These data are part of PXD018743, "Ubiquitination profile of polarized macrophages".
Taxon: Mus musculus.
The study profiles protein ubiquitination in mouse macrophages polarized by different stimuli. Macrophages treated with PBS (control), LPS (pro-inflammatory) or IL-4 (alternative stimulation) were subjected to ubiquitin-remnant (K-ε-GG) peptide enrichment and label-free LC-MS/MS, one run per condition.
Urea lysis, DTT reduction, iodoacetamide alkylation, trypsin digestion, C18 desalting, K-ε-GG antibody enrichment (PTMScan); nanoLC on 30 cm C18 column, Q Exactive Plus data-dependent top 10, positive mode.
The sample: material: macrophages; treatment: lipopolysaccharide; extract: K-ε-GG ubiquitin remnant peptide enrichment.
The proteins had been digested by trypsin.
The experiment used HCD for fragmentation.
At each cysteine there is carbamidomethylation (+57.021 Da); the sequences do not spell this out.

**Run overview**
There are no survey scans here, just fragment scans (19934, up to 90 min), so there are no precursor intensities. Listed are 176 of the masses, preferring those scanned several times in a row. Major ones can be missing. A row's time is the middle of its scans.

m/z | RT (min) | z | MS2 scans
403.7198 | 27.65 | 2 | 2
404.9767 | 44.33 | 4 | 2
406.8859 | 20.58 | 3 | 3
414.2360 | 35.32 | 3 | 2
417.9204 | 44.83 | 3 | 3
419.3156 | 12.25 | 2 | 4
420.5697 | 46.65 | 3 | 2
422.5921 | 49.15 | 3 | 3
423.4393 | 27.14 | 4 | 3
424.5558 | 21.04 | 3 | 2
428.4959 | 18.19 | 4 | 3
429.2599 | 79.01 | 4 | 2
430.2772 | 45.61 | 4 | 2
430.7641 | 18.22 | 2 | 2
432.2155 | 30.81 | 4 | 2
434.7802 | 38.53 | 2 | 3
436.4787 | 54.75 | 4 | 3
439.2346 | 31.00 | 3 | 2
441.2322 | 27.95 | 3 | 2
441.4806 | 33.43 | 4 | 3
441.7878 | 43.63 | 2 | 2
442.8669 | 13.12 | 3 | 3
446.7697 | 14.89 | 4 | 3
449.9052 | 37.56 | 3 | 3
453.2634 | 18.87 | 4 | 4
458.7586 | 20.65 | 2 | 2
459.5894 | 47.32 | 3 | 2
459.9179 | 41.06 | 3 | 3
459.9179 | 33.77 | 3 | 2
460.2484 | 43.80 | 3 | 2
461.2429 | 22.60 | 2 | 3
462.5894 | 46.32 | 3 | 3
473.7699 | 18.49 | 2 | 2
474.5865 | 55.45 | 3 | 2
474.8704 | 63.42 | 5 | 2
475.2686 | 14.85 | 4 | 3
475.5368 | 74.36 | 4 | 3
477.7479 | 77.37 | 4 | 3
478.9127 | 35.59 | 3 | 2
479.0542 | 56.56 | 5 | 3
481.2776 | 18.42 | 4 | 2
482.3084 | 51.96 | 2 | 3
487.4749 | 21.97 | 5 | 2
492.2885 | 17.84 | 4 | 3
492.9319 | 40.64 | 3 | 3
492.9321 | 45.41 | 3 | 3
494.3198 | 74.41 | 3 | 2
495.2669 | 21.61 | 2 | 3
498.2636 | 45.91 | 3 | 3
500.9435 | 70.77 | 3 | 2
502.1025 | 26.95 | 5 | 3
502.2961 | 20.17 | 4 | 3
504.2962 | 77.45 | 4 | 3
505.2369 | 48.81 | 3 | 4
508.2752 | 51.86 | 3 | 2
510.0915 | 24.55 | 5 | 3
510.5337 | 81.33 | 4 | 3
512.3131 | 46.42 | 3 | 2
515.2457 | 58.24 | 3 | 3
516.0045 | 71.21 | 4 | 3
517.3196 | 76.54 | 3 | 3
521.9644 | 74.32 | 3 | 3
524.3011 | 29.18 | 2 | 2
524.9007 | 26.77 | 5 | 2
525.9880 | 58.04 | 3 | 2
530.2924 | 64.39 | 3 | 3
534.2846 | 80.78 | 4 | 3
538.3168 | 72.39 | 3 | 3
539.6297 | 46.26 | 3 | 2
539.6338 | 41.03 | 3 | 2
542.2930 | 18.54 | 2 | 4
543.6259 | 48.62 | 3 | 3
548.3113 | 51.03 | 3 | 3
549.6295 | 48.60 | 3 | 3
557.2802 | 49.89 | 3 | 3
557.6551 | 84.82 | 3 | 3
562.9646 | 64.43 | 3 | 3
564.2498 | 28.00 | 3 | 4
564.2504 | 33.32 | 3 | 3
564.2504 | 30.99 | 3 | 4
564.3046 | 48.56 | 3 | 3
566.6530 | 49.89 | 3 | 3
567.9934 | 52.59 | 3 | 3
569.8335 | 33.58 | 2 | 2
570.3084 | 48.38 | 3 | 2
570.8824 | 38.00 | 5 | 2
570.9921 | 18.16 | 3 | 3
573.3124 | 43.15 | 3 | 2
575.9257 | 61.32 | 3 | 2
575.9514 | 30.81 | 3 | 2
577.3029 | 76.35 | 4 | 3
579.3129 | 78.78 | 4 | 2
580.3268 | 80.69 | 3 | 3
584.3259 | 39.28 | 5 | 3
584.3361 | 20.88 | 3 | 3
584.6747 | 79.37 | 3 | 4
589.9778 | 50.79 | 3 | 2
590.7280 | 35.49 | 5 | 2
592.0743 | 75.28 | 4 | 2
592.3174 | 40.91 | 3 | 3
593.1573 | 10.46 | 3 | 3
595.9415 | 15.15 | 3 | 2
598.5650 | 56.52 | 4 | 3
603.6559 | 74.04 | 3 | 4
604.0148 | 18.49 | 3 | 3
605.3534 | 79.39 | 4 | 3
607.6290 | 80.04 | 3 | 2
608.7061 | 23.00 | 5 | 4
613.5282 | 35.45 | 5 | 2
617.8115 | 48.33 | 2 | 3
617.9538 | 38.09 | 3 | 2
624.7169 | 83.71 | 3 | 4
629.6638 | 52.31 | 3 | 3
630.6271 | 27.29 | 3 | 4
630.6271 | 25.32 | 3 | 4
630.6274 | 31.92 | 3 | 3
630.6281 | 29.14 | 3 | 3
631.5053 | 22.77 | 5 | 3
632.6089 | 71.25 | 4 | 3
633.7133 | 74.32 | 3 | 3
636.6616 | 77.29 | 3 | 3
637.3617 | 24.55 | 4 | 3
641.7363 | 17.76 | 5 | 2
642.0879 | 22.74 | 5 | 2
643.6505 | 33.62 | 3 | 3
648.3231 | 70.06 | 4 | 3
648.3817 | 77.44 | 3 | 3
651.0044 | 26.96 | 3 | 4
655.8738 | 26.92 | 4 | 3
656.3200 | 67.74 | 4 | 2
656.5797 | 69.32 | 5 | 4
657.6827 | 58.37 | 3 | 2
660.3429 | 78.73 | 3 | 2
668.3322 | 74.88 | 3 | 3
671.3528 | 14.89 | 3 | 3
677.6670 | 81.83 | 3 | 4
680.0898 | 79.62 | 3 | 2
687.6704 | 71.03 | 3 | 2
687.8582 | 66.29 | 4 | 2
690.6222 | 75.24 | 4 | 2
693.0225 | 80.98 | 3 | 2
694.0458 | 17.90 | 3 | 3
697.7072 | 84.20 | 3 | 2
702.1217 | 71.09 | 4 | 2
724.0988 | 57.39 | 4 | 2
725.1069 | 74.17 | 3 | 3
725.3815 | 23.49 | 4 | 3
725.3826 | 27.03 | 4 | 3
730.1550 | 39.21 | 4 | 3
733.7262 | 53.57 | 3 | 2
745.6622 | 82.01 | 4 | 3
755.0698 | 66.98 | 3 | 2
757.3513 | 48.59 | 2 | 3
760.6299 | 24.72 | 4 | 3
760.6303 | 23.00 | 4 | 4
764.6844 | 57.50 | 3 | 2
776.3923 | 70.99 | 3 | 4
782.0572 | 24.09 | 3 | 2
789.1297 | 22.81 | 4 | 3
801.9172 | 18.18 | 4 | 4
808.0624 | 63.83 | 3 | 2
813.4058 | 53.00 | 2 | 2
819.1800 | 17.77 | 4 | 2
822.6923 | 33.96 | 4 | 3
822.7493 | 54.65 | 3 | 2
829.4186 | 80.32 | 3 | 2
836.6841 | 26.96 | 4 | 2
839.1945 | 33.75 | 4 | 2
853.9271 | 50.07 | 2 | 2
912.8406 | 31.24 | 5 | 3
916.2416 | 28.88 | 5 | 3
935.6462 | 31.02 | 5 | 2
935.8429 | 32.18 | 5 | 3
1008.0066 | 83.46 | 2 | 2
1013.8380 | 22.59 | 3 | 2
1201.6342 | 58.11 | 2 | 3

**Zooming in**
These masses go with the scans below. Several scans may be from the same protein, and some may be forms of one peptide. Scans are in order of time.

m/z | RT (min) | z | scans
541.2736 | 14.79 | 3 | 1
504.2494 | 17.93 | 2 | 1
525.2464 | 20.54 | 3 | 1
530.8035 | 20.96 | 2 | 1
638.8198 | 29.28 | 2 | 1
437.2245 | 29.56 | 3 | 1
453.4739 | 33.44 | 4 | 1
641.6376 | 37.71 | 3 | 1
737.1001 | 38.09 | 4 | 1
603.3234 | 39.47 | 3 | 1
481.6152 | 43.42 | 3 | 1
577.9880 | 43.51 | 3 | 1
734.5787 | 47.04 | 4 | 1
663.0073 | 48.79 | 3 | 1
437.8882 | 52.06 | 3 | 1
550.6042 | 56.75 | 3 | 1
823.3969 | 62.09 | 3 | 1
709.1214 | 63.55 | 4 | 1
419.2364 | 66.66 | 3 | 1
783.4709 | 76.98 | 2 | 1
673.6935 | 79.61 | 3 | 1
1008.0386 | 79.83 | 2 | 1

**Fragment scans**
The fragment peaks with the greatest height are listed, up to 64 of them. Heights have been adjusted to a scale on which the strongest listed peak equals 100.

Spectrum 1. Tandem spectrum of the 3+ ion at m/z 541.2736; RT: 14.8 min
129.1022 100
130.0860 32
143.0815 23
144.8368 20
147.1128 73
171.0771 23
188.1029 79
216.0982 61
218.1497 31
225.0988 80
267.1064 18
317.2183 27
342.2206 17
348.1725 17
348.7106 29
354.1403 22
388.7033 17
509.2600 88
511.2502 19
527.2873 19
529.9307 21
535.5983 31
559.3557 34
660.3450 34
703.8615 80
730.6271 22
Proposed peptide: NTSHETAANHK[GG]VAK (0.99)
Marked peaks:
129.1022 100 y1-H2O
130.0860 32 y1-NH3
143.0815 23 internal AA
144.8368 20 unknown
147.1128 73 y1
171.0771 23 unknown
188.1029 79 a2
216.0982 61 b2
218.1497 31 y2
225.0988 80 internal SH
267.1064 18 internal HE
317.2183 27 y3
342.2206 17 unknown
348.1725 17 unknown
348.7106 29 y5^2
354.1403 22 internal SHE
388.7033 17 unknown
509.2600 88 unknown
511.2502 19 unknown
527.2873 19 unknown
529.9307 21 unknown
535.5983 31 parent-NH3^3
559.3557 34 y4
660.3450 34 y11^2
703.8615 80 y12^2
730.6271 22 unknown

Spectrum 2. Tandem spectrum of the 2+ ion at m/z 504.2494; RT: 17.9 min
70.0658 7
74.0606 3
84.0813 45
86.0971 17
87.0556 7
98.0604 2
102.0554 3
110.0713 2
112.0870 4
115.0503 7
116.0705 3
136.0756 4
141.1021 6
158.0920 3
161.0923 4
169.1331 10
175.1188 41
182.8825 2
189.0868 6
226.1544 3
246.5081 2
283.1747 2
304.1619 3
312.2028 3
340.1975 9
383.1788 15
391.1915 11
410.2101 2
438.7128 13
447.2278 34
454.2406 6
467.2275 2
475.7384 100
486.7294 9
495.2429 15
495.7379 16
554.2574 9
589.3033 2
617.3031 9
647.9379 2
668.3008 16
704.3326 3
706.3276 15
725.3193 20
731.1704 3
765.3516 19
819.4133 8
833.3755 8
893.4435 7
Proposed peptide: TSICK[GG]ER (0.90)
Marked peaks:
70.0658 7 unknown
74.0606 3 a1
84.0813 45 unknown
86.0971 17 immonium L/I
87.0556 7 unknown
98.0604 2 unknown
102.0554 3 immonium E
110.0713 2 unknown
112.0870 4 immonium R-NH3
115.0503 7 unknown
116.0705 3 unknown
136.0756 4 unknown
141.1021 6 unknown
158.0920 3 y1-NH3
161.0923 4 a2
169.1331 10 unknown
175.1188 41 y1
182.8825 2 unknown
189.0868 6 b2
226.1544 3 unknown
246.5081 2 unknown
283.1747 2 unknown
304.1619 3 y2
312.2028 3 unknown
340.1975 9 unknown
383.1788 15 unknown
391.1915 11 unknown
410.2101 2 y5^2
438.7128 13 unknown
447.2278 34 unknown
454.2406 6 unknown
467.2275 2 unknown
475.7384 100 unknown
486.7294 9 unknown
495.2429 15 parent-H2O^2
495.7379 16 parent-NH3^2
554.2574 9 unknown
589.3033 2 unknown
617.3031 9 unknown
647.9379 2 unknown
668.3008 16 unknown
704.3326 3 b5
706.3276 15 y4
725.3193 20 unknown
731.1704 3 unknown
765.3516 19 unknown
819.4133 8 y5
833.3755 8 b6
893.4435 7 unknown

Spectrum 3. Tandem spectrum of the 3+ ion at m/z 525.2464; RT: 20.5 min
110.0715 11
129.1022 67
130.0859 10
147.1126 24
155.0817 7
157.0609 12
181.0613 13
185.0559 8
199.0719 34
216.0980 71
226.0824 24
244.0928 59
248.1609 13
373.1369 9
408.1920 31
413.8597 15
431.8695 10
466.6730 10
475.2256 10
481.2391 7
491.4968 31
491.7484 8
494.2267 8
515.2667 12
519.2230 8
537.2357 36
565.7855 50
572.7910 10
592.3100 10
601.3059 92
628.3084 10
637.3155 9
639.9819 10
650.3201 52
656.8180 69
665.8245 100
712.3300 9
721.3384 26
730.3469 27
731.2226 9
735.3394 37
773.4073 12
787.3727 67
Proposed peptide: NEEATK[GG]HLECTK (0.99)
Marked peaks:
110.0715 11 immonium H
129.1022 67 y1-H2O
130.0859 10 y1-NH3
147.1126 24 y1
155.0817 7 unknown
157.0609 12 unknown
181.0613 13 unknown
185.0559 8 unknown
199.0719 34 unknown
216.0980 71 a2
226.0824 24 b2-H2O
244.0928 59 b2
248.1609 13 y2
373.1369 9 b3
408.1920 31 y3
413.8597 15 unknown
431.8695 10 unknown
466.6730 10 unknown
475.2256 10 unknown
481.2391 7 unknown
491.4968 31 unknown
491.7484 8 unknown
494.2267 8 unknown
515.2667 12 y7^2
519.2230 8 y4-H2O
537.2357 36 y4
565.7855 50 y8^2
572.7910 10 unknown
592.3100 10 unknown
601.3059 92 y9^2
628.3084 10 unknown
637.3155 9 unknown
639.9819 10 unknown
650.3201 52 y5
656.8180 69 y10-H2O^2
665.8245 100 y10^2
712.3300 9 unknown
721.3384 26 y11-H2O^2
730.3469 27 y11^2
731.2226 9 unknown
735.3394 37 unknown
773.4073 12 unknown
787.3727 67 parent^2

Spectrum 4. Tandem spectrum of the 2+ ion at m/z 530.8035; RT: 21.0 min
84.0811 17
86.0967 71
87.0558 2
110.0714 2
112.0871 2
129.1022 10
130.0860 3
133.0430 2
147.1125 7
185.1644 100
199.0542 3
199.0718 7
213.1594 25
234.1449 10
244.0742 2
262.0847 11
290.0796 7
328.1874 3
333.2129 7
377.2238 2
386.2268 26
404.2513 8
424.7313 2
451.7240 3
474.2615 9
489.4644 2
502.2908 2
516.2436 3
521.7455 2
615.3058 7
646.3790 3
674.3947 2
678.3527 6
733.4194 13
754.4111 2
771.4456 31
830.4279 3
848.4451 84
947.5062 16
Proposed peptide: LVDSK[GG]AVSK (0.99)
Marked peaks:
84.0811 17 immonium K-NH3
86.0967 71 immonium L/I
87.0558 2 unknown
110.0714 2 unknown
112.0871 2 unknown
129.1022 10 y1-H2O
130.0860 3 y1-NH3
133.0430 2 unknown
147.1125 7 y1
185.1644 100 a2
199.0542 3 unknown
199.0718 7 unknown
213.1594 25 b2
234.1449 10 y2
244.0742 2 unknown
262.0847 11 unknown
290.0796 7 unknown
328.1874 3 b3
333.2129 7 y3
377.2238 2 unknown
386.2268 26 unknown
404.2513 8 y4
424.7313 2 y7^2
451.7240 3 unknown
474.2615 9 y8^2
489.4644 2 unknown
502.2908 2 unknown
516.2436 3 internal DSK[GG]A
521.7455 2 unknown
615.3058 7 unknown
646.3790 3 unknown
674.3947 2 unknown
678.3527 6 unknown
733.4194 13 y6
754.4111 2 unknown
771.4456 31 unknown
830.4279 3 y7-H2O
848.4451 84 y7
947.5062 16 y8

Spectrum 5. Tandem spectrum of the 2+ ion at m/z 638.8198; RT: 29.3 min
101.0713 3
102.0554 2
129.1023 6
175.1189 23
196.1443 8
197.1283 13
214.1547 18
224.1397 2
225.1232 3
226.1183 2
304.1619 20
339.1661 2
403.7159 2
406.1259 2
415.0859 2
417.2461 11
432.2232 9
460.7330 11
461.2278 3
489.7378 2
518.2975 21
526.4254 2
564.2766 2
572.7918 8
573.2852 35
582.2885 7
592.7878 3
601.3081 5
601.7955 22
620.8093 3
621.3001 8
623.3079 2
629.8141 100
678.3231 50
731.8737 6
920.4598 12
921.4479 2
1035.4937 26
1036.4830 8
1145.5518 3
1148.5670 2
Proposed peptide: QLDK[GG]CTIER (0.99)
Marked peaks:
101.0713 3 a1
102.0554 2 immonium E
129.1023 6 unknown
175.1189 23 y1
196.1443 8 unknown
197.1283 13 unknown
214.1547 18 a2
224.1397 2 b2-H2O
225.1232 3 b2-NH3
226.1183 2 unknown
304.1619 20 y2
339.1661 2 b3-H2O
403.7159 2 unknown
406.1259 2 unknown
415.0859 2 unknown
417.2461 11 y3
432.2232 9 unknown
460.7330 11 y6^2
461.2278 3 unknown
489.7378 2 unknown
518.2975 21 y4
526.4254 2 unknown
564.2766 2 unknown
572.7918 8 unknown
573.2852 35 unknown
582.2885 7 b4-NH3
592.7878 3 unknown
601.3081 5 unknown
601.7955 22 unknown
620.8093 3 unknown
621.3001 8 unknown
623.3079 2 unknown
629.8141 100 parent-H2O^2
678.3231 50 y5
731.8737 6 unknown
920.4598 12 y6
921.4479 2 unknown
1035.4937 26 y7
1036.4830 8 unknown
1145.5518 3 unknown
1148.5670 2 y8

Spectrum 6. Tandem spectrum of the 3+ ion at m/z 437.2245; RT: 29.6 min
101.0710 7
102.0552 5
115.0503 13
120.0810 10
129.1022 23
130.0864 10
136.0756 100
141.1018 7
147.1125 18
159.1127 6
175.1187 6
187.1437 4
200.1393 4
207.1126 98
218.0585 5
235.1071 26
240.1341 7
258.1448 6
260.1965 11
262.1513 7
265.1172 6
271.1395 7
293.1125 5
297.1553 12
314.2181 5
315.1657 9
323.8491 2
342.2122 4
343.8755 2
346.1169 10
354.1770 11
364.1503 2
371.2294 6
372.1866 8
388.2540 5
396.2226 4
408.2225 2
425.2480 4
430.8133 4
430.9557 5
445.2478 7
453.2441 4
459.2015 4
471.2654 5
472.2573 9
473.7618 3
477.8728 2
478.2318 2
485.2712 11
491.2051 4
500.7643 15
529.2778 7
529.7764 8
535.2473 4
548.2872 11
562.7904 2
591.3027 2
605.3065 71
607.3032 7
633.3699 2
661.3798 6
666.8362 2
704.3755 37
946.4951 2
Proposed peptide: AYEK[GG]VGCQLK (0.99)
Marked peaks:
101.0710 7 immonium Q
102.0552 5 immonium E
115.0503 13 unknown
120.0810 10 unknown
129.1022 23 y1-H2O
130.0864 10 y1-NH3
136.0756 100 immonium Y
141.1018 7 unknown
147.1125 18 y1
159.1127 6 unknown
175.1187 6 unknown
187.1437 4 unknown
200.1393 4 unknown
207.1126 98 a2
218.0585 5 internal GC
235.1071 26 b2
240.1341 7 unknown
258.1448 6 unknown
260.1965 11 y2
262.1513 7 unknown
265.1172 6 internal YE-CO
271.1395 7 unknown
293.1125 5 internal YE
297.1553 12 unknown
314.2181 5 internal K[GG]V-CO
315.1657 9 unknown
323.8491 2 unknown
342.2122 4 internal K[GG]V
343.8755 2 unknown
346.1169 10 internal GCQ
354.1770 11 internal EK[GG]-H2O
364.1503 2 b3
371.2294 6 y3-NH3
372.1866 8 internal EK[GG]
388.2540 5 y3
396.2226 4 unknown
408.2225 2 unknown
425.2480 4 unknown
430.8133 4 unknown
430.9557 5 unknown
445.2478 7 unknown
453.2441 4 unknown
459.2015 4 internal GCQL
471.2654 5 unknown
472.2573 9 unknown
473.7618 3 y7^2
477.8728 2 unknown
478.2318 2 unknown
485.2712 11 unknown
491.2051 4 unknown
500.7643 15 unknown
529.2778 7 y8-H2O^2
529.7764 8 y8-H2O^2 iso1
535.2473 4 internal YEK[GG]
548.2872 11 y4
562.7904 2 unknown
591.3027 2 unknown
605.3065 71 y5
607.3032 7 unknown
633.3699 2 unknown
661.3798 6 unknown
666.8362 2 unknown
704.3755 37 y6
946.4951 2 unknown

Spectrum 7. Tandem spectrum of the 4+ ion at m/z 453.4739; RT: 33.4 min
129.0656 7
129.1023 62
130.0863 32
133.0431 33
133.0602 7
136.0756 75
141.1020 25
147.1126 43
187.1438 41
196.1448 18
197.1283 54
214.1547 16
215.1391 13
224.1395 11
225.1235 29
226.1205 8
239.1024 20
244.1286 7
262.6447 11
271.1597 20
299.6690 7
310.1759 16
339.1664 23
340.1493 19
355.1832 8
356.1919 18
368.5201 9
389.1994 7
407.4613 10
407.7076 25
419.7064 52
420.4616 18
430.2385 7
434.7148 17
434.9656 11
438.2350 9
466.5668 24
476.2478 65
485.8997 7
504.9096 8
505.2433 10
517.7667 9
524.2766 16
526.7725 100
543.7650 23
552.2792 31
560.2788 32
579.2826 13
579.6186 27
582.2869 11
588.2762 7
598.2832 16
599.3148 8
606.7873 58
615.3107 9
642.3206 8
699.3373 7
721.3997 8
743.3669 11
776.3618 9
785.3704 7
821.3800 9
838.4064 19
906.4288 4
Proposed peptide: QLDK[GG]CTIERDQYK (0.99)
Marked peaks:
129.0656 7 unknown
129.1023 62 y1-H2O
130.0863 32 y1-NH3
133.0431 33 immonium C(cam)
133.0602 7 unknown
136.0756 75 immonium Y
141.1020 25 unknown
147.1126 43 y1
187.1438 41 internal TI-CO
196.1448 18 unknown
197.1283 54 internal TI-H2O
214.1547 16 a2
215.1391 13 internal TI
224.1395 11 b2-H2O
225.1235 29 b2-NH3
226.1205 8 unknown
239.1024 20 unknown
244.1286 7 unknown
262.6447 11 unknown
271.1597 20 unknown
299.6690 7 unknown
310.1759 16 y2
339.1664 23 b3-H2O
340.1493 19 b3-NH3
355.1832 8 y5^2
356.1919 18 unknown
368.5201 9 unknown
389.1994 7 unknown
407.4613 10 unknown
407.7076 25 unknown
419.7064 52 y6^2
420.4616 18 unknown
430.2385 7 unknown
434.7148 17 unknown
434.9656 11 unknown
438.2350 9 y3
466.5668 24 unknown
476.2478 65 y7^2
485.8997 7 unknown
504.9096 8 unknown
505.2433 10 unknown
517.7667 9 y8-H2O^2
524.2766 16 unknown
526.7725 100 y8^2
543.7650 23 unknown
552.2792 31 unknown
560.2788 32 unknown
579.2826 13 unknown
579.6186 27 unknown
582.2869 11 b4-NH3
588.2762 7 unknown
598.2832 16 unknown
599.3148 8 b4
606.7873 58 y9^2
615.3107 9 unknown
642.3206 8 unknown
699.3373 7 unknown
721.3997 8 unknown
743.3669 11 unknown
776.3618 9 y11-H2O^2
785.3704 7 y11^2
821.3800 9 y6-NH3
838.4064 19 y6
906.4288 4 unknown

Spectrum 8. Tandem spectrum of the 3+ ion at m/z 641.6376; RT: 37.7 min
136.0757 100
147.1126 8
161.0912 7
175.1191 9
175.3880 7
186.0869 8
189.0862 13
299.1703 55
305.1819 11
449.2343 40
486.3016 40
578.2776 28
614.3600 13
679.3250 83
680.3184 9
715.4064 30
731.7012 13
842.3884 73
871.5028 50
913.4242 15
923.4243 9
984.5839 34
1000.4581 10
Proposed peptide: TSK[GG]YLTDSAYTEGSTGK (0.99)
Marked peaks:
136.0757 100 immonium Y
147.1126 8 y1
161.0912 7 a2
175.1191 9 unknown
175.3880 7 unknown
186.0869 8 unknown
189.0862 13 b2
299.1703 55 unknown
305.1819 11 y3
449.2343 40 y5
486.3016 40 unknown
578.2776 28 y6
614.3600 13 unknown
679.3250 83 y7
680.3184 9 unknown
715.4064 30 unknown
731.7012 13 unknown
842.3884 73 y8
871.5028 50 unknown
913.4242 15 y9
923.4243 9 unknown
984.5839 34 unknown
1000.4581 10 y10

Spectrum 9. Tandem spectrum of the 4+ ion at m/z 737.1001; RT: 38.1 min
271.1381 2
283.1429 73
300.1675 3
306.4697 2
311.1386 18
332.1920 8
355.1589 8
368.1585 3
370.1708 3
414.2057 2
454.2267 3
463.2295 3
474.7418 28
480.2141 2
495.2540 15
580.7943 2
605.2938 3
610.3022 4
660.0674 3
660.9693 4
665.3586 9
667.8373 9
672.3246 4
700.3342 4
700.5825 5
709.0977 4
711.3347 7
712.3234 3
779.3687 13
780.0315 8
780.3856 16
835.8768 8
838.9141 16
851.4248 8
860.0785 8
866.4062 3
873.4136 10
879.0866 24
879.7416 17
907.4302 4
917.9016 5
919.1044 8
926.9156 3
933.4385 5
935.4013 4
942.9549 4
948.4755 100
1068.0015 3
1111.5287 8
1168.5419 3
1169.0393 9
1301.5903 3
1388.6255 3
Proposed peptide: FYGK[GG]NSSYAHGGLDSNGKPADAVYGQK (0.99)
Marked peaks:
271.1381 2 unknown
283.1429 73 a2
300.1675 3 internal GK[GG]
306.4697 2 unknown
311.1386 18 b2
332.1920 8 y3
355.1589 8 internal PADA
368.1585 3 b3
370.1708 3 unknown
414.2057 2 internal GK[GG]N
454.2267 3 internal PADAV
463.2295 3 internal YGK[GG]
474.7418 28 y9^2
480.2141 2 unknown
495.2540 15 y4
580.7943 2 unknown
605.2938 3 y18^3
610.3022 4 b4
660.0674 3 unknown
660.9693 4 unknown
665.3586 9 y6
667.8373 9 y13^2
672.3246 4 unknown
700.3342 4 y26^4
700.5825 5 y26^4 iso1
709.0977 4 unknown
711.3347 7 unknown
712.3234 3 unknown
779.3687 13 y23^3
780.0315 8 unknown
780.3856 16 y7
835.8768 8 unknown
838.9141 16 y17^2
851.4248 8 y8
860.0785 8 y24^3
866.4062 3 unknown
873.4136 10 unknown
879.0866 24 y25^3
879.7416 17 unknown
907.4302 4 y18^2
917.9016 5 unknown
919.1044 8 unknown
926.9156 3 unknown
933.4385 5 y26^3
935.4013 4 b17^2
942.9549 4 y19^2
948.4755 100 y9
1068.0015 3 y21^2
1111.5287 8 y22^2
1168.5419 3 y23^2
1169.0393 9 y23^2 iso1
1301.5903 3 unknown
1388.6255 3 unknown

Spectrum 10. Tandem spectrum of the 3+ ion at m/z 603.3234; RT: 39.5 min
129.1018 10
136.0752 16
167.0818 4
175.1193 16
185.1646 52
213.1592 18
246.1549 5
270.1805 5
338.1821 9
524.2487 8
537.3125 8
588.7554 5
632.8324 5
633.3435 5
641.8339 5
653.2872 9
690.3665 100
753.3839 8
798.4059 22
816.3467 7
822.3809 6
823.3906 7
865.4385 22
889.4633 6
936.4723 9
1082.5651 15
Proposed peptide: VITDPSLSK[GG]TDSFKR (0.98)
Marked peaks:
129.1018 10 unknown
136.0752 16 unknown
167.0818 4 unknown
175.1193 16 y1
185.1646 52 a2
213.1592 18 b2
246.1549 5 unknown
270.1805 5 unknown
338.1821 9 unknown
524.2487 8 unknown
537.3125 8 y4
588.7554 5 unknown
632.8324 5 y10-H2O^2
633.3435 5 unknown
641.8339 5 y10^2
653.2872 9 unknown
690.3665 100 y11^2
753.3839 8 y6
798.4059 22 y13^2
816.3467 7 unknown
822.3809 6 unknown
823.3906 7 unknown
865.4385 22 unknown
889.4633 6 unknown
936.4723 9 unknown
1082.5651 15 y8

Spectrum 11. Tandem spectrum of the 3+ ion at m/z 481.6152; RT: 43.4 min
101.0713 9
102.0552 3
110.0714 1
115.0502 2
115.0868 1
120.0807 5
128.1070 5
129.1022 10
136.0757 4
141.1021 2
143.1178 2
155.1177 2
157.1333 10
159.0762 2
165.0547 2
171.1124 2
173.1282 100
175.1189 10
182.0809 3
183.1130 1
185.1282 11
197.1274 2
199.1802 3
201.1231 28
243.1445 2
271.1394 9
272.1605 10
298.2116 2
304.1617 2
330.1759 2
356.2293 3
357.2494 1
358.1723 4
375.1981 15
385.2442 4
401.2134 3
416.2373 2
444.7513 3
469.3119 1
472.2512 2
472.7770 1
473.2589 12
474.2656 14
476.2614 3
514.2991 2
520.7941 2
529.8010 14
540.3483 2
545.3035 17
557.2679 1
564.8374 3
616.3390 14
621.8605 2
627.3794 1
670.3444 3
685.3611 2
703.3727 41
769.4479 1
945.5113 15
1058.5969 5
Proposed peptide: TVALIK[GG]SAAVAER (0.99)
Marked peaks:
101.0713 9 unknown
102.0552 3 immonium E
110.0714 1 unknown
115.0502 2 unknown
115.0868 1 unknown
120.0807 5 unknown
128.1070 5 unknown
129.1022 10 unknown
136.0757 4 unknown
141.1021 2 unknown
143.1178 2 internal VA-CO
155.1177 2 unknown
157.1333 10 internal AL-CO
159.0762 2 internal SA
165.0547 2 unknown
171.1124 2 internal VA
173.1282 100 a2
175.1189 10 y1
182.0809 3 unknown
183.1130 1 b2-H2O
185.1282 11 internal AL
197.1274 2 unknown
199.1802 3 unknown
201.1231 28 b2
243.1445 2 unknown
271.1394 9 unknown
272.1605 10 b3
298.2116 2 internal ALI
304.1617 2 y2
330.1759 2 internal K[GG]S
356.2293 3 internal IK[GG]
357.2494 1 a4
358.1723 4 y3-NH3
375.1981 15 y3
385.2442 4 b4
401.2134 3 internal K[GG]SA
416.2373 2 unknown
444.7513 3 unknown
469.3119 1 internal LIK[GG]
472.2512 2 internal K[GG]SAA
472.7770 1 unknown
473.2589 12 y8^2
474.2656 14 y4
476.2614 3 unknown
514.2991 2 internal IK[GG]SA
520.7941 2 y9-H2O^2
529.8010 14 y9^2
540.3483 2 internal ALIK[GG]
545.3035 17 y5
557.2679 1 unknown
564.8374 3 unknown
616.3390 14 y6
621.8605 2 y11^2
627.3794 1 unknown
670.3444 3 unknown
685.3611 2 y7-H2O
703.3727 41 y7
769.4479 1 unknown
945.5113 15 y8
1058.5969 5 y9

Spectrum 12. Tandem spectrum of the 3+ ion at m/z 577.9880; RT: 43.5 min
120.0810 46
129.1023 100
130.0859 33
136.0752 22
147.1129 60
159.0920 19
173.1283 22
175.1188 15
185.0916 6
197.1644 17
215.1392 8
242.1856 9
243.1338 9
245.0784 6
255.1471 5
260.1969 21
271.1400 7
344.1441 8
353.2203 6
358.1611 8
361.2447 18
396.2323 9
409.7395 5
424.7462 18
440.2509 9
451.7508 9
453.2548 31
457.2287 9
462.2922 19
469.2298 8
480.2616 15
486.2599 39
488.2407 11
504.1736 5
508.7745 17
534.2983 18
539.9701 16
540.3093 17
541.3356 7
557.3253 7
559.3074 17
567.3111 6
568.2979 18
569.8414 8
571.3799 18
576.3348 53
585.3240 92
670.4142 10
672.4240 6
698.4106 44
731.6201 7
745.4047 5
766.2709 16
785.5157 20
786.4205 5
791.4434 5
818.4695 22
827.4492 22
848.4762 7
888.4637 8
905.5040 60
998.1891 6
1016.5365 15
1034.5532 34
Proposed peptide: KLEDVLESK[GG]NTTIK (0.99)
Marked peaks:
120.0810 46 unknown
129.1023 100 y1-H2O
130.0859 33 y1-NH3
136.0752 22 unknown
147.1129 60 y1
159.0920 19 unknown
173.1283 22 unknown
175.1188 15 unknown
185.0916 6 unknown
197.1644 17 unknown
215.1392 8 internal TI
242.1856 9 b2
243.1338 9 internal LE
245.0784 6 internal ED
255.1471 5 unknown
260.1969 21 y2
271.1400 7 unknown
344.1441 8 internal EDV
353.2203 6 b3-H2O
358.1611 8 internal LED
361.2447 18 y3
396.2323 9 unknown
409.7395 5 y6^2
424.7462 18 unknown
440.2509 9 unknown
451.7508 9 unknown
453.2548 31 y7^2
457.2287 9 internal LEDV
462.2922 19 y4
469.2298 8 b4-NH3
480.2616 15 unknown
486.2599 39 b4
488.2407 11 unknown
504.1736 5 unknown
508.7745 17 y8-H2O^2
534.2983 18 unknown
539.9701 16 unknown
540.3093 17 unknown
541.3356 7 unknown
557.3253 7 a5
559.3074 17 y5-NH3
567.3111 6 b5-H2O
568.2979 18 b5-NH3
569.8414 8 unknown
571.3799 18 unknown
576.3348 53 y5
585.3240 92 b5
670.4142 10 a6
672.4240 6 unknown
698.4106 44 b6
731.6201 7 unknown
745.4047 5 unknown
766.2709 16 unknown
785.5157 20 unknown
786.4205 5 unknown
791.4434 5 unknown
818.4695 22 y6
827.4492 22 b7
848.4762 7 unknown
888.4637 8 unknown
905.5040 60 y7
998.1891 6 unknown
1016.5365 15 y8-H2O
1034.5532 34 y8

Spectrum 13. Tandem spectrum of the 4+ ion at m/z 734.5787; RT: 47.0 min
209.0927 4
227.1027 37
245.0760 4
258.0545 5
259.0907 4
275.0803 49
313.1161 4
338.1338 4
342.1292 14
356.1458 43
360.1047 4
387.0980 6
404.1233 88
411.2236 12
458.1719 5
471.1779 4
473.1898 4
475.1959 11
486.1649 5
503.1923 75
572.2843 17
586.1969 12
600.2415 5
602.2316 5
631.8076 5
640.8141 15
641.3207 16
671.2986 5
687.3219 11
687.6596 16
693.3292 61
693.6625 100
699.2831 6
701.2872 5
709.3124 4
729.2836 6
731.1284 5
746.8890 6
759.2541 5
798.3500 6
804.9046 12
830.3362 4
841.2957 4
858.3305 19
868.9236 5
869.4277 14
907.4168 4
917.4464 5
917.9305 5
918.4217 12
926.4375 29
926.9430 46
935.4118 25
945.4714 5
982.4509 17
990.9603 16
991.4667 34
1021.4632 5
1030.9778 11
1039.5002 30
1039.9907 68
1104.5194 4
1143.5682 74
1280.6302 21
Proposed peptide: NCEVPEEPEDEDLVHPTYEK[GG]TYK (0.99)
Marked peaks:
209.0927 4 internal PE-H2O
227.1027 37 internal PE
245.0760 4 internal ED
258.0545 5 b2-NH3
259.0907 4 internal EE
275.0803 49 b2
313.1161 4 unknown
338.1338 4 internal PEE-H2O
342.1292 14 internal PED
356.1458 43 internal PEE
360.1047 4 internal DED
387.0980 6 b3-NH3
404.1233 88 b3
411.2236 12 y3
458.1719 5 unknown
471.1779 4 unknown
473.1898 4 internal DEDL
475.1959 11 a4
486.1649 5 b4-NH3
503.1923 75 b4
572.2843 17 y8^2
586.1969 12 internal PEDED
600.2415 5 b5
602.2316 5 unknown
631.8076 5 y9-H2O^2
640.8141 15 y9^2
641.3207 16 y9^2 iso1
671.2986 5 unknown
687.3219 11 unknown
687.6596 16 unknown
693.3292 61 y16^3
693.6625 100 y16^3 iso1
699.2831 6 internal PEDEDL
701.2872 5 a6
709.3124 4 unknown
729.2836 6 b6
731.1284 5 unknown
746.8890 6 y11^2
759.2541 5 unknown
798.3500 6 unknown
804.9046 12 unknown
830.3362 4 a7
841.2957 4 b7-NH3
858.3305 19 b7
868.9236 5 y13^2
869.4277 14 unknown
907.4168 4 unknown
917.4464 5 y14-H2O^2
917.9305 5 y14-NH3^2
918.4217 12 unknown
926.4375 29 y14^2
926.9430 46 y14^2 iso1
935.4118 25 unknown
945.4714 5 y6
982.4509 17 y15-NH3^2
990.9603 16 y15^2
991.4667 34 y15^2 iso1
1021.4632 5 unknown
1030.9778 11 y16-NH3^2
1039.5002 30 y16^2
1039.9907 68 unknown
1104.5194 4 unknown
1143.5682 74 y8
1280.6302 21 y9

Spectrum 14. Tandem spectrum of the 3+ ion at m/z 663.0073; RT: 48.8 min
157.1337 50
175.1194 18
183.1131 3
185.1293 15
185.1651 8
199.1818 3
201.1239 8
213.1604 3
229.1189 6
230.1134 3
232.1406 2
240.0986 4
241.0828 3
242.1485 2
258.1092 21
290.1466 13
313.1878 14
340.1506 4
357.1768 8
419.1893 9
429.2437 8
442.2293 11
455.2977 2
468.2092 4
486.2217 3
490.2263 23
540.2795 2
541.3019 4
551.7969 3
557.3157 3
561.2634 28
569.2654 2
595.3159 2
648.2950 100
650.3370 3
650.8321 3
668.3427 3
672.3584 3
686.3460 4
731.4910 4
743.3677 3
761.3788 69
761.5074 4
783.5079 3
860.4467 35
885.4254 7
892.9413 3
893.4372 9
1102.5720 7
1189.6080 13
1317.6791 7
Proposed peptide: ALQEVEQSK[GG]VLSAAEDR (0.99)
Marked peaks:
157.1337 50 a2
175.1194 18 y1
183.1131 3 internal LS-H2O
185.1293 15 b2
185.1651 8 internal VL-CO
199.1818 3 unknown
201.1239 8 internal LS
213.1604 3 internal VL
229.1189 6 internal EV
230.1134 3 internal SAA
232.1406 2 unknown
240.0986 4 internal QE-H2O
241.0828 3 unknown
242.1485 2 internal LQ
258.1092 21 internal QE
290.1466 13 y2
313.1878 14 b3
340.1506 4 unknown
357.1768 8 internal QEV
419.1893 9 y3
429.2437 8 internal SK[GG]V
442.2293 11 b4
455.2977 2 internal K[GG]VL
468.2092 4 unknown
486.2217 3 internal QEVE
490.2263 23 y4
540.2795 2 unknown
541.3019 4 b5
551.7969 3 y9^2
557.3157 3 unknown
561.2634 28 y5
569.2654 2 unknown
595.3159 2 y10^2
648.2950 100 y6
650.3370 3 y11-H2O^2
650.8321 3 y11-NH3^2
668.3427 3 unknown
672.3584 3 unknown
686.3460 4 unknown
731.4910 4 unknown
743.3677 3 y7-H2O
761.3788 69 y7
761.5074 4 unknown
783.5079 3 unknown
860.4467 35 y8
885.4254 7 b8
892.9413 3 y15-H2O^2
893.4372 9 y15-NH3^2
1102.5720 7 unknown
1189.6080 13 y10
1317.6791 7 y11

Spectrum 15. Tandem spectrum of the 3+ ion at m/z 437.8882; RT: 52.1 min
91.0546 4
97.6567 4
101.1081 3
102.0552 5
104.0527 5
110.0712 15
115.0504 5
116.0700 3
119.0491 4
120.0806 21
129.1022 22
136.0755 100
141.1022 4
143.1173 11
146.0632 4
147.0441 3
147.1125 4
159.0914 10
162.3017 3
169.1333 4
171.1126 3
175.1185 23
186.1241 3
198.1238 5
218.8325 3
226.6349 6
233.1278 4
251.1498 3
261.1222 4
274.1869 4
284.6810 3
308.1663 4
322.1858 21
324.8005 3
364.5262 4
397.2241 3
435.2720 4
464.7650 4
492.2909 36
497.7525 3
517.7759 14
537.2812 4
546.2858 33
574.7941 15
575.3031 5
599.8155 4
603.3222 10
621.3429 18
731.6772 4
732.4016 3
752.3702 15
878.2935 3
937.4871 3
Proposed peptide: YPGK[GG]MEGLFR (0.99)
Marked peaks:
91.0546 4 unknown
97.6567 4 unknown
101.1081 3 unknown
102.0552 5 immonium E
104.0527 5 immonium M
110.0712 15 unknown
115.0504 5 unknown
116.0700 3 unknown
119.0491 4 unknown
120.0806 21 immonium F
129.1022 22 unknown
136.0755 100 immonium Y
141.1022 4 unknown
143.1173 11 internal GL-CO
146.0632 4 unknown
147.0441 3 unknown
147.1125 4 unknown
159.0914 10 unknown
162.3017 3 unknown
169.1333 4 unknown
171.1126 3 internal GL
175.1185 23 y1
186.1241 3 unknown
198.1238 5 unknown
218.8325 3 unknown
226.6349 6 unknown
233.1278 4 a2
251.1498 3 unknown
261.1222 4 b2
274.1869 4 unknown
284.6810 3 unknown
308.1663 4 unknown
322.1858 21 y2
324.8005 3 unknown
364.5262 4 unknown
397.2241 3 unknown
435.2720 4 y3
464.7650 4 unknown
492.2909 36 y4
497.7525 3 y7^2
517.7759 14 unknown
537.2812 4 unknown
546.2858 33 unknown
574.7941 15 y9^2
575.3031 5 unknown
599.8155 4 unknown
603.3222 10 y5-H2O
621.3429 18 unknown
731.6772 4 unknown
732.4016 3 unknown
752.3702 15 y6
878.2935 3 unknown
937.4871 3 unknown

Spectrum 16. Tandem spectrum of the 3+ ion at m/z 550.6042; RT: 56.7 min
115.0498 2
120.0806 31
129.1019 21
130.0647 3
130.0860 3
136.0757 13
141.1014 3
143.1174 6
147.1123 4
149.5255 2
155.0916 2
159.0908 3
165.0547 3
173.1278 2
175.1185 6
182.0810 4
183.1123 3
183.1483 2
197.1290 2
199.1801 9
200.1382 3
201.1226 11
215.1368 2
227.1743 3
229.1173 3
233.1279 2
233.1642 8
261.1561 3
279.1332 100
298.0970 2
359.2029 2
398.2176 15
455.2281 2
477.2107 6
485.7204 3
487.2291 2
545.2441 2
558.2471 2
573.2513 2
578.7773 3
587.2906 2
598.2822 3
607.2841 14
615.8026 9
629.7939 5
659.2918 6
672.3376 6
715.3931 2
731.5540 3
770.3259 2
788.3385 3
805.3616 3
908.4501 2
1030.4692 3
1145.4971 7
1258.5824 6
Proposed peptide: FLHCTEK[GG]DLIPY (0.99)
Marked peaks:
115.0498 2 unknown
120.0806 31 immonium F
129.1019 21 unknown
130.0647 3 unknown
130.0860 3 unknown
136.0757 13 immonium Y
141.1014 3 unknown
143.1174 6 unknown
147.1123 4 unknown
149.5255 2 unknown
155.0916 2 unknown
159.0908 3 unknown
165.0547 3 unknown
173.1278 2 unknown
175.1185 6 unknown
182.0810 4 y1
183.1123 3 unknown
183.1483 2 unknown
197.1290 2 unknown
199.1801 9 internal LI-CO
200.1382 3 unknown
201.1226 11 internal DL-CO
215.1368 2 unknown
227.1743 3 internal LI
229.1173 3 internal DL
233.1279 2 unknown
233.1642 8 a2
261.1561 3 b2
279.1332 100 y2
298.0970 2 internal HC
359.2029 2 unknown
398.2176 15 b3
455.2281 2 unknown
477.2107 6 unknown
485.7204 3 unknown
487.2291 2 unknown
545.2441 2 unknown
558.2471 2 b4
573.2513 2 b8^2
578.7773 3 unknown
587.2906 2 unknown
598.2822 3 unknown
607.2841 14 unknown
615.8026 9 unknown
629.7939 5 b9^2
659.2918 6 b5
672.3376 6 unknown
715.3931 2 unknown
731.5540 3 unknown
770.3259 2 b6-H2O
788.3385 3 b6
805.3616 3 unknown
908.4501 2 unknown
1030.4692 3 b7
1145.4971 7 b8
1258.5824 6 b9

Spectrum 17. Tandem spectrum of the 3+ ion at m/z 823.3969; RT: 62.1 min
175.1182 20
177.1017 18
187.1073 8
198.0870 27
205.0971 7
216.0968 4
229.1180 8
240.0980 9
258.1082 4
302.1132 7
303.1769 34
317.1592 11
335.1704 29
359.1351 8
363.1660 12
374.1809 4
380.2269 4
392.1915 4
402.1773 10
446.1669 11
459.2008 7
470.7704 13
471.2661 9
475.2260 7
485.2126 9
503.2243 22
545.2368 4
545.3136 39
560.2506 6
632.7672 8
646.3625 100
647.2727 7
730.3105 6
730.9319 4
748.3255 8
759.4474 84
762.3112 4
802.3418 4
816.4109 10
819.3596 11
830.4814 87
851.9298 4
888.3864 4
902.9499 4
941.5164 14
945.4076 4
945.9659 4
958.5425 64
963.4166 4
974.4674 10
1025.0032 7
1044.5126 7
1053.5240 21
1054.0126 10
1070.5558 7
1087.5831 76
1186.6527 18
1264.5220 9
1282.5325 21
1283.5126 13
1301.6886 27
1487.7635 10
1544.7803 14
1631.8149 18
Proposed peptide: GTGFGTGSTASGWDVEQALTK[GG]QR (0.99)
Marked peaks:
175.1182 20 y1
177.1017 18 internal GF-CO
187.1073 8 unknown
198.0870 27 b3-H2O
205.0971 7 internal GF
216.0968 4 b3
229.1180 8 internal VE
240.0980 9 internal EQ-H2O
258.1082 4 internal EQ
302.1132 7 internal WD
303.1769 34 y2
317.1592 11 unknown
335.1704 29 a4
359.1351 8 internal GWD
363.1660 12 b4
374.1809 4 unknown
380.2269 4 y5^2
392.1915 4 unknown
402.1773 10 b5-H2O
446.1669 11 internal SGWD
459.2008 7 unknown
470.7704 13 y7-H2O^2
471.2661 9 y7-NH3^2
475.2260 7 unknown
485.2126 9 unknown
503.2243 22 b6-H2O
545.2368 4 unknown
545.3136 39 y3
560.2506 6 b7-H2O
632.7672 8 unknown
646.3625 100 y4
647.2727 7 b8-H2O
730.3105 6 unknown
730.9319 4 unknown
748.3255 8 b9-H2O
759.4474 84 y5
762.3112 4 unknown
802.3418 4 unknown
816.4109 10 y13^2
819.3596 11 b10-H2O
830.4814 87 y6
851.9298 4 y14^2
888.3864 4 unknown
902.9499 4 unknown
941.5164 14 y7-NH3
945.4076 4 unknown
945.9659 4 y16^2
958.5425 64 y7
963.4166 4 b12-H2O
974.4674 10 unknown
1025.0032 7 y18^2
1044.5126 7 y19-H2O^2
1053.5240 21 unknown
1054.0126 10 unknown
1070.5558 7 y8-NH3
1087.5831 76 y8
1186.6527 18 y9
1264.5220 9 b14-H2O
1282.5325 21 b14
1283.5126 13 unknown
1301.6886 27 y10
1487.7635 10 y11
1544.7803 14 y12
1631.8149 18 y13

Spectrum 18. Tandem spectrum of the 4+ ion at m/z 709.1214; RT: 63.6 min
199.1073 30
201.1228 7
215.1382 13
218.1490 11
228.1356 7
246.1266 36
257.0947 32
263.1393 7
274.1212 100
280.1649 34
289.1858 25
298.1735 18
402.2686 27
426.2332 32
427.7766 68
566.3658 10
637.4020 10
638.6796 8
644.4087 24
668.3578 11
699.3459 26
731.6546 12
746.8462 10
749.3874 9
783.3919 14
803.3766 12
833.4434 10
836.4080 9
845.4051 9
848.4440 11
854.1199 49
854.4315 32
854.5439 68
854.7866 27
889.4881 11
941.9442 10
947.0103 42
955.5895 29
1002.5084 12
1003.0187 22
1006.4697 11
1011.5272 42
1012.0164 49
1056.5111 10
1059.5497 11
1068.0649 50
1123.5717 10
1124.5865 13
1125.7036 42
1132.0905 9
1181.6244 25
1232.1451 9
Proposed peptide: LCPTVQLEDICNHQGLTPLK[GG]LAAK (0.99)
Marked peaks:
199.1073 30 internal PT
201.1228 7 y2-NH3
215.1382 13 internal LT
218.1490 11 y2
228.1356 7 internal VQ
246.1266 36 a2
257.0947 32 unknown
263.1393 7 unknown
274.1212 100 b2
280.1649 34 internal PTV-H2O
289.1858 25 y3
298.1735 18 internal PTV
402.2686 27 y4
426.2332 32 internal PTVQ
427.7766 68 y7^2
566.3658 10 internal PLK[GG]L
637.4020 10 internal PLK[GG]LA
638.6796 8 unknown
644.4087 24 y5
668.3578 11 internal PTVQLE
699.3459 26 b6
731.6546 12 unknown
746.8462 10 unknown
749.3874 9 unknown
783.3919 14 unknown
803.3766 12 unknown
833.4434 10 unknown
836.4080 9 unknown
845.4051 9 unknown
848.4440 11 unknown
854.1199 49 y22^3
854.4315 32 unknown
854.5439 68 y7
854.7866 27 unknown
889.4881 11 y15^2
941.9442 10 unknown
947.0103 42 y16^2
955.5895 29 y8
1002.5084 12 y17-H2O^2
1003.0187 22 y17-NH3^2
1006.4697 11 unknown
1011.5272 42 y17^2
1012.0164 49 unknown
1056.5111 10 b9
1059.5497 11 y18-NH3^2
1068.0649 50 y18^2
1123.5717 10 y19-NH3^2
1124.5865 13 unknown
1125.7036 42 y10
1132.0905 9 y19^2
1181.6244 25 y20^2
1232.1451 9 y21^2

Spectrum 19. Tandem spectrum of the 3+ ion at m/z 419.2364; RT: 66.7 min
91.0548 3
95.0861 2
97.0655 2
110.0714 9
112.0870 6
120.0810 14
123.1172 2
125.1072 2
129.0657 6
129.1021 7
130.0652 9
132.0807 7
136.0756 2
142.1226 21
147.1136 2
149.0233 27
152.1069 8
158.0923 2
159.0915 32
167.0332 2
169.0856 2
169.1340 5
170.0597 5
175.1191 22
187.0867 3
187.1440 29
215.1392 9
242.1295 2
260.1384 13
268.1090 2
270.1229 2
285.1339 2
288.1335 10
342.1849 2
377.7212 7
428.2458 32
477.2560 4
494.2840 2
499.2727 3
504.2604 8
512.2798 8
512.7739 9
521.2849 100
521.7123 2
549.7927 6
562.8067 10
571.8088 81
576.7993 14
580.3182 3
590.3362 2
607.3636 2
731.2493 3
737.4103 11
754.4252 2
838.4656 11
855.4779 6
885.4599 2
Proposed peptide: LTWTFLYRR (0.99)
Marked peaks:
91.0548 3 unknown
95.0861 2 unknown
97.0655 2 unknown
110.0714 9 unknown
112.0870 6 immonium R-NH3
120.0810 14 immonium F
123.1172 2 unknown
125.1072 2 unknown
129.0657 6 unknown
129.1021 7 unknown
130.0652 9 unknown
132.0807 7 unknown
136.0756 2 immonium Y
142.1226 21 unknown
147.1136 2 unknown
149.0233 27 unknown
152.1069 8 unknown
158.0923 2 y1-NH3
159.0915 32 immonium W
167.0332 2 unknown
169.0856 2 unknown
169.1340 5 unknown
170.0597 5 unknown
175.1191 22 y1
187.0867 3 unknown
187.1440 29 a2
215.1392 9 b2
242.1295 2 unknown
260.1384 13 internal TW-CO
268.1090 2 unknown
270.1229 2 internal TW-H2O
285.1339 2 unknown
288.1335 10 internal TW
342.1849 2 unknown
377.7212 7 y5^2
428.2458 32 y6^2
477.2560 4 y3-NH3
494.2840 2 y3
499.2727 3 unknown
504.2604 8 unknown
512.2798 8 y7-H2O^2
512.7739 9 y7-NH3^2
521.2849 100 y7^2
521.7123 2 unknown
549.7927 6 unknown
562.8067 10 y8-H2O^2
571.8088 81 y8^2
576.7993 14 unknown
580.3182 3 unknown
590.3362 2 y4-NH3
607.3636 2 y4
731.2493 3 unknown
737.4103 11 y5-NH3
754.4252 2 unknown
838.4656 11 unknown
855.4779 6 y6
885.4599 2 unknown

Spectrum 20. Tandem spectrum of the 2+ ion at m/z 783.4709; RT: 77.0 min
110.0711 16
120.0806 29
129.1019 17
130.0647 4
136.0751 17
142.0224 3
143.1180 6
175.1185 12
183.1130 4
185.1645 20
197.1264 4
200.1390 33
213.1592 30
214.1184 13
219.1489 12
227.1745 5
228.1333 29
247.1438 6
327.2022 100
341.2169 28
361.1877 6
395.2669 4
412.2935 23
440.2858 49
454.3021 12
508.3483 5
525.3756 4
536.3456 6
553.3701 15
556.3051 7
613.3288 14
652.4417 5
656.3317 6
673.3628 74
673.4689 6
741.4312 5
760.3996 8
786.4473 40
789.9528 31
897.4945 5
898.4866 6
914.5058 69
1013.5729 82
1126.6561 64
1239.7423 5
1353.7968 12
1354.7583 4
Proposed peptide: LVNILVQLPLSSNR (0.99)
Marked peaks:
110.0711 16 unknown
120.0806 29 unknown
129.1019 17 unknown
130.0647 4 unknown
136.0751 17 unknown
142.0224 3 unknown
143.1180 6 unknown
175.1185 12 y1
183.1130 4 unknown
185.1645 20 a2
197.1264 4 unknown
200.1390 33 internal NI-CO
213.1592 30 b2
214.1184 13 internal VN
219.1489 12 unknown
227.1745 5 internal IL
228.1333 29 internal NI
247.1438 6 unknown
327.2022 100 b3
341.2169 28 internal NIL
361.1877 6 unknown
395.2669 4 unknown
412.2935 23 a4
440.2858 49 b4
454.3021 12 internal ILVQ
508.3483 5 unknown
525.3756 4 a5
536.3456 6 b5-NH3
553.3701 15 b5
556.3051 7 unknown
613.3288 14 unknown
652.4417 5 b6
656.3317 6 y6-NH3
673.3628 74 y6
673.4689 6 unknown
741.4312 5 unknown
760.3996 8 unknown
786.4473 40 y7
789.9528 31 unknown
897.4945 5 unknown
898.4866 6 unknown
914.5058 69 y8
1013.5729 82 y9
1126.6561 64 y10
1239.7423 5 y11
1353.7968 12 unknown
1354.7583 4 unknown

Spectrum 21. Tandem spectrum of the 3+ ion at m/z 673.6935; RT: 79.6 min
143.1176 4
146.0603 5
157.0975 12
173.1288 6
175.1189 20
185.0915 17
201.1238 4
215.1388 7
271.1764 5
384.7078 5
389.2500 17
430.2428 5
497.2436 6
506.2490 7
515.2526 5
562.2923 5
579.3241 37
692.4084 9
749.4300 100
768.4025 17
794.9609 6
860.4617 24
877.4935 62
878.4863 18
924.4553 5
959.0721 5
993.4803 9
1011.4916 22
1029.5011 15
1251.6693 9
Proposed peptide: SPVFSHLSSSLQGLW[Trp->Kynurenin]TIR (0.90)
Marked peaks:
143.1176 4 unknown
146.0603 5 unknown
157.0975 12 a2
173.1288 6 internal LS-CO
175.1189 20 y1
185.0915 17 b2
201.1238 4 internal LS
215.1388 7 internal TI
271.1764 5 y2-NH3
384.7078 5 b7^2
389.2500 17 y3
430.2428 5 y7-H2O^2
497.2436 6 unknown
506.2490 7 b10-H2O^2
515.2526 5 b10^2
562.2923 5 y4-NH3
579.3241 37 y4
692.4084 9 y5
749.4300 100 y6
768.4025 17 b7
794.9609 6 unknown
860.4617 24 y7-NH3
877.4935 62 y7
878.4863 18 unknown
924.4553 5 b9-H2O
959.0721 5 unknown
993.4803 9 unknown
1011.4916 22 b10-H2O
1029.5011 15 b10
1251.6693 9 y11

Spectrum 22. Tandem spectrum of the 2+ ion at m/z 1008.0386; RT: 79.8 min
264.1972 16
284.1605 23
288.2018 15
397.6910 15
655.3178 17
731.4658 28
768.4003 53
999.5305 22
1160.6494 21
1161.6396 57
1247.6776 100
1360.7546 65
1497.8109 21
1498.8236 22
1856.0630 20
Proposed peptide: SPVFSHLSSSLQGLWTIR (0.90)
Marked peaks:
264.1972 16 unknown
284.1605 23 b3
288.2018 15 y2
397.6910 15 unknown
655.3178 17 b6
731.4658 28 unknown
768.4003 53 b7
999.5305 22 parent-NH3^2
1160.6494 21 y10
1161.6396 57 unknown
1247.6776 100 y11
1360.7546 65 y12
1497.8109 21 y13
1498.8236 22 y13 iso1
1856.0630 20 unknown

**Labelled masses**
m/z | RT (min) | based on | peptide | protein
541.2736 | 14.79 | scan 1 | NTSHETAANHK[GG]VAK | Birc6
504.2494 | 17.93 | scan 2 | TSICK[GG]ER | Birc6
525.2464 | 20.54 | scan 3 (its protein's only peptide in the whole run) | NEEATK[GG]HLECTK | Fxr1 (rests on one peptide)
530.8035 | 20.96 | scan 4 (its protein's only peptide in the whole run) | LVDSK[GG]AVSK | Elf2 (or a close relative) (rests on one peptide)
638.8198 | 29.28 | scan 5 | QLDK[GG]CTIER | Morc3
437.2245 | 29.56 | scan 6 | AYEK[GG]VGCQLK | Morc3
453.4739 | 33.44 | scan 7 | QLDK[GG]CTIERDQYK | Morc3
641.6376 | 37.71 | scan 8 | TSK[GG]YLTDSAYTEGSTGK | Trpv2
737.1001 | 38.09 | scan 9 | FYGK[GG]NSSYAHGGLDSNGKPADAVYGQK | G3bp1
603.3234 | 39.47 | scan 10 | VITDPSLSK[GG]TDSFKR | Birc6
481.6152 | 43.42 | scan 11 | TVALIK[GG]SAAVAER | Trim47
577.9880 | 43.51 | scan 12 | KLEDVLESK[GG]NTTIK | Gas8
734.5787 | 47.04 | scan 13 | NCEVPEEPEDEDLVHPTYEK[GG]TYK | Morc3
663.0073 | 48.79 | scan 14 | ALQEVEQSK[GG]VLSAAEDR | Trim47
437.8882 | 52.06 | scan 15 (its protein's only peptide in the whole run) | YPGK[GG]MEGLFR | Fbrs (rests on one peptide)
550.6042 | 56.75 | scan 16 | FLHCTEK[GG]DLIPY | Snrnp200
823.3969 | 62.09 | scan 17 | GTGFGTGSTASGWDVEQALTK[GG]QR | Birc6
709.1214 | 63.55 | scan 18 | LCPTVQLEDICNHQGLTPLK[GG]LAAK | Trpv2
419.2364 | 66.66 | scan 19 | LTWTFLYRR | Snrnp200
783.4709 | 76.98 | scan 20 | LVNILVQLPLSSNR | Birc6
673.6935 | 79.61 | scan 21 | SPVFSHLSSSLQGLW[Trp->Kynurenin]TIR | Abcc4
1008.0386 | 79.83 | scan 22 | SPVFSHLSSSLQGLWTIR | Abcc4

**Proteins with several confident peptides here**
- Scans 1, 2, 10, 17 and 20: 5 peptides of Dual E2 ubiquitin-conjugating enzyme/E3 ubiquitin-protein ligase BIRC6 (Birc6, O88738). These scans cover residues 205-218, 1314-1320, 2948-2961, 4036-4050 and 4316-4338 of its 4882 residues.
- Scans 5, 6, 7 and 13: 4 peptides of MORC family CW-type zinc finger protein 3 (Morc3, F7BJB9). These scans cover residues 326-335, 445-467 and 825-837 of its 942 residues.
- Scans 8 and 18: 2 peptides of Transient receptor potential cation channel subfamily V member 2 (Trpv2, Q9WTR1). These scans cover residues 97-113 and 276-299 of its 756 residues.
- Scans 11 and 14: 2 peptides of E3 ubiquitin-protein ligase TRIM47 (Trim47, Q8C0E3). These scans cover residues 226-242 and 256-268 of its 641 residues.
- Scans 16 and 19: 2 peptides of U5 small nuclear ribonucleoprotein 200 kDa helicase (Snrnp200, Q6P4T2). These scans cover residues 1589-1600 and 1755-1763 of its 2136 residues.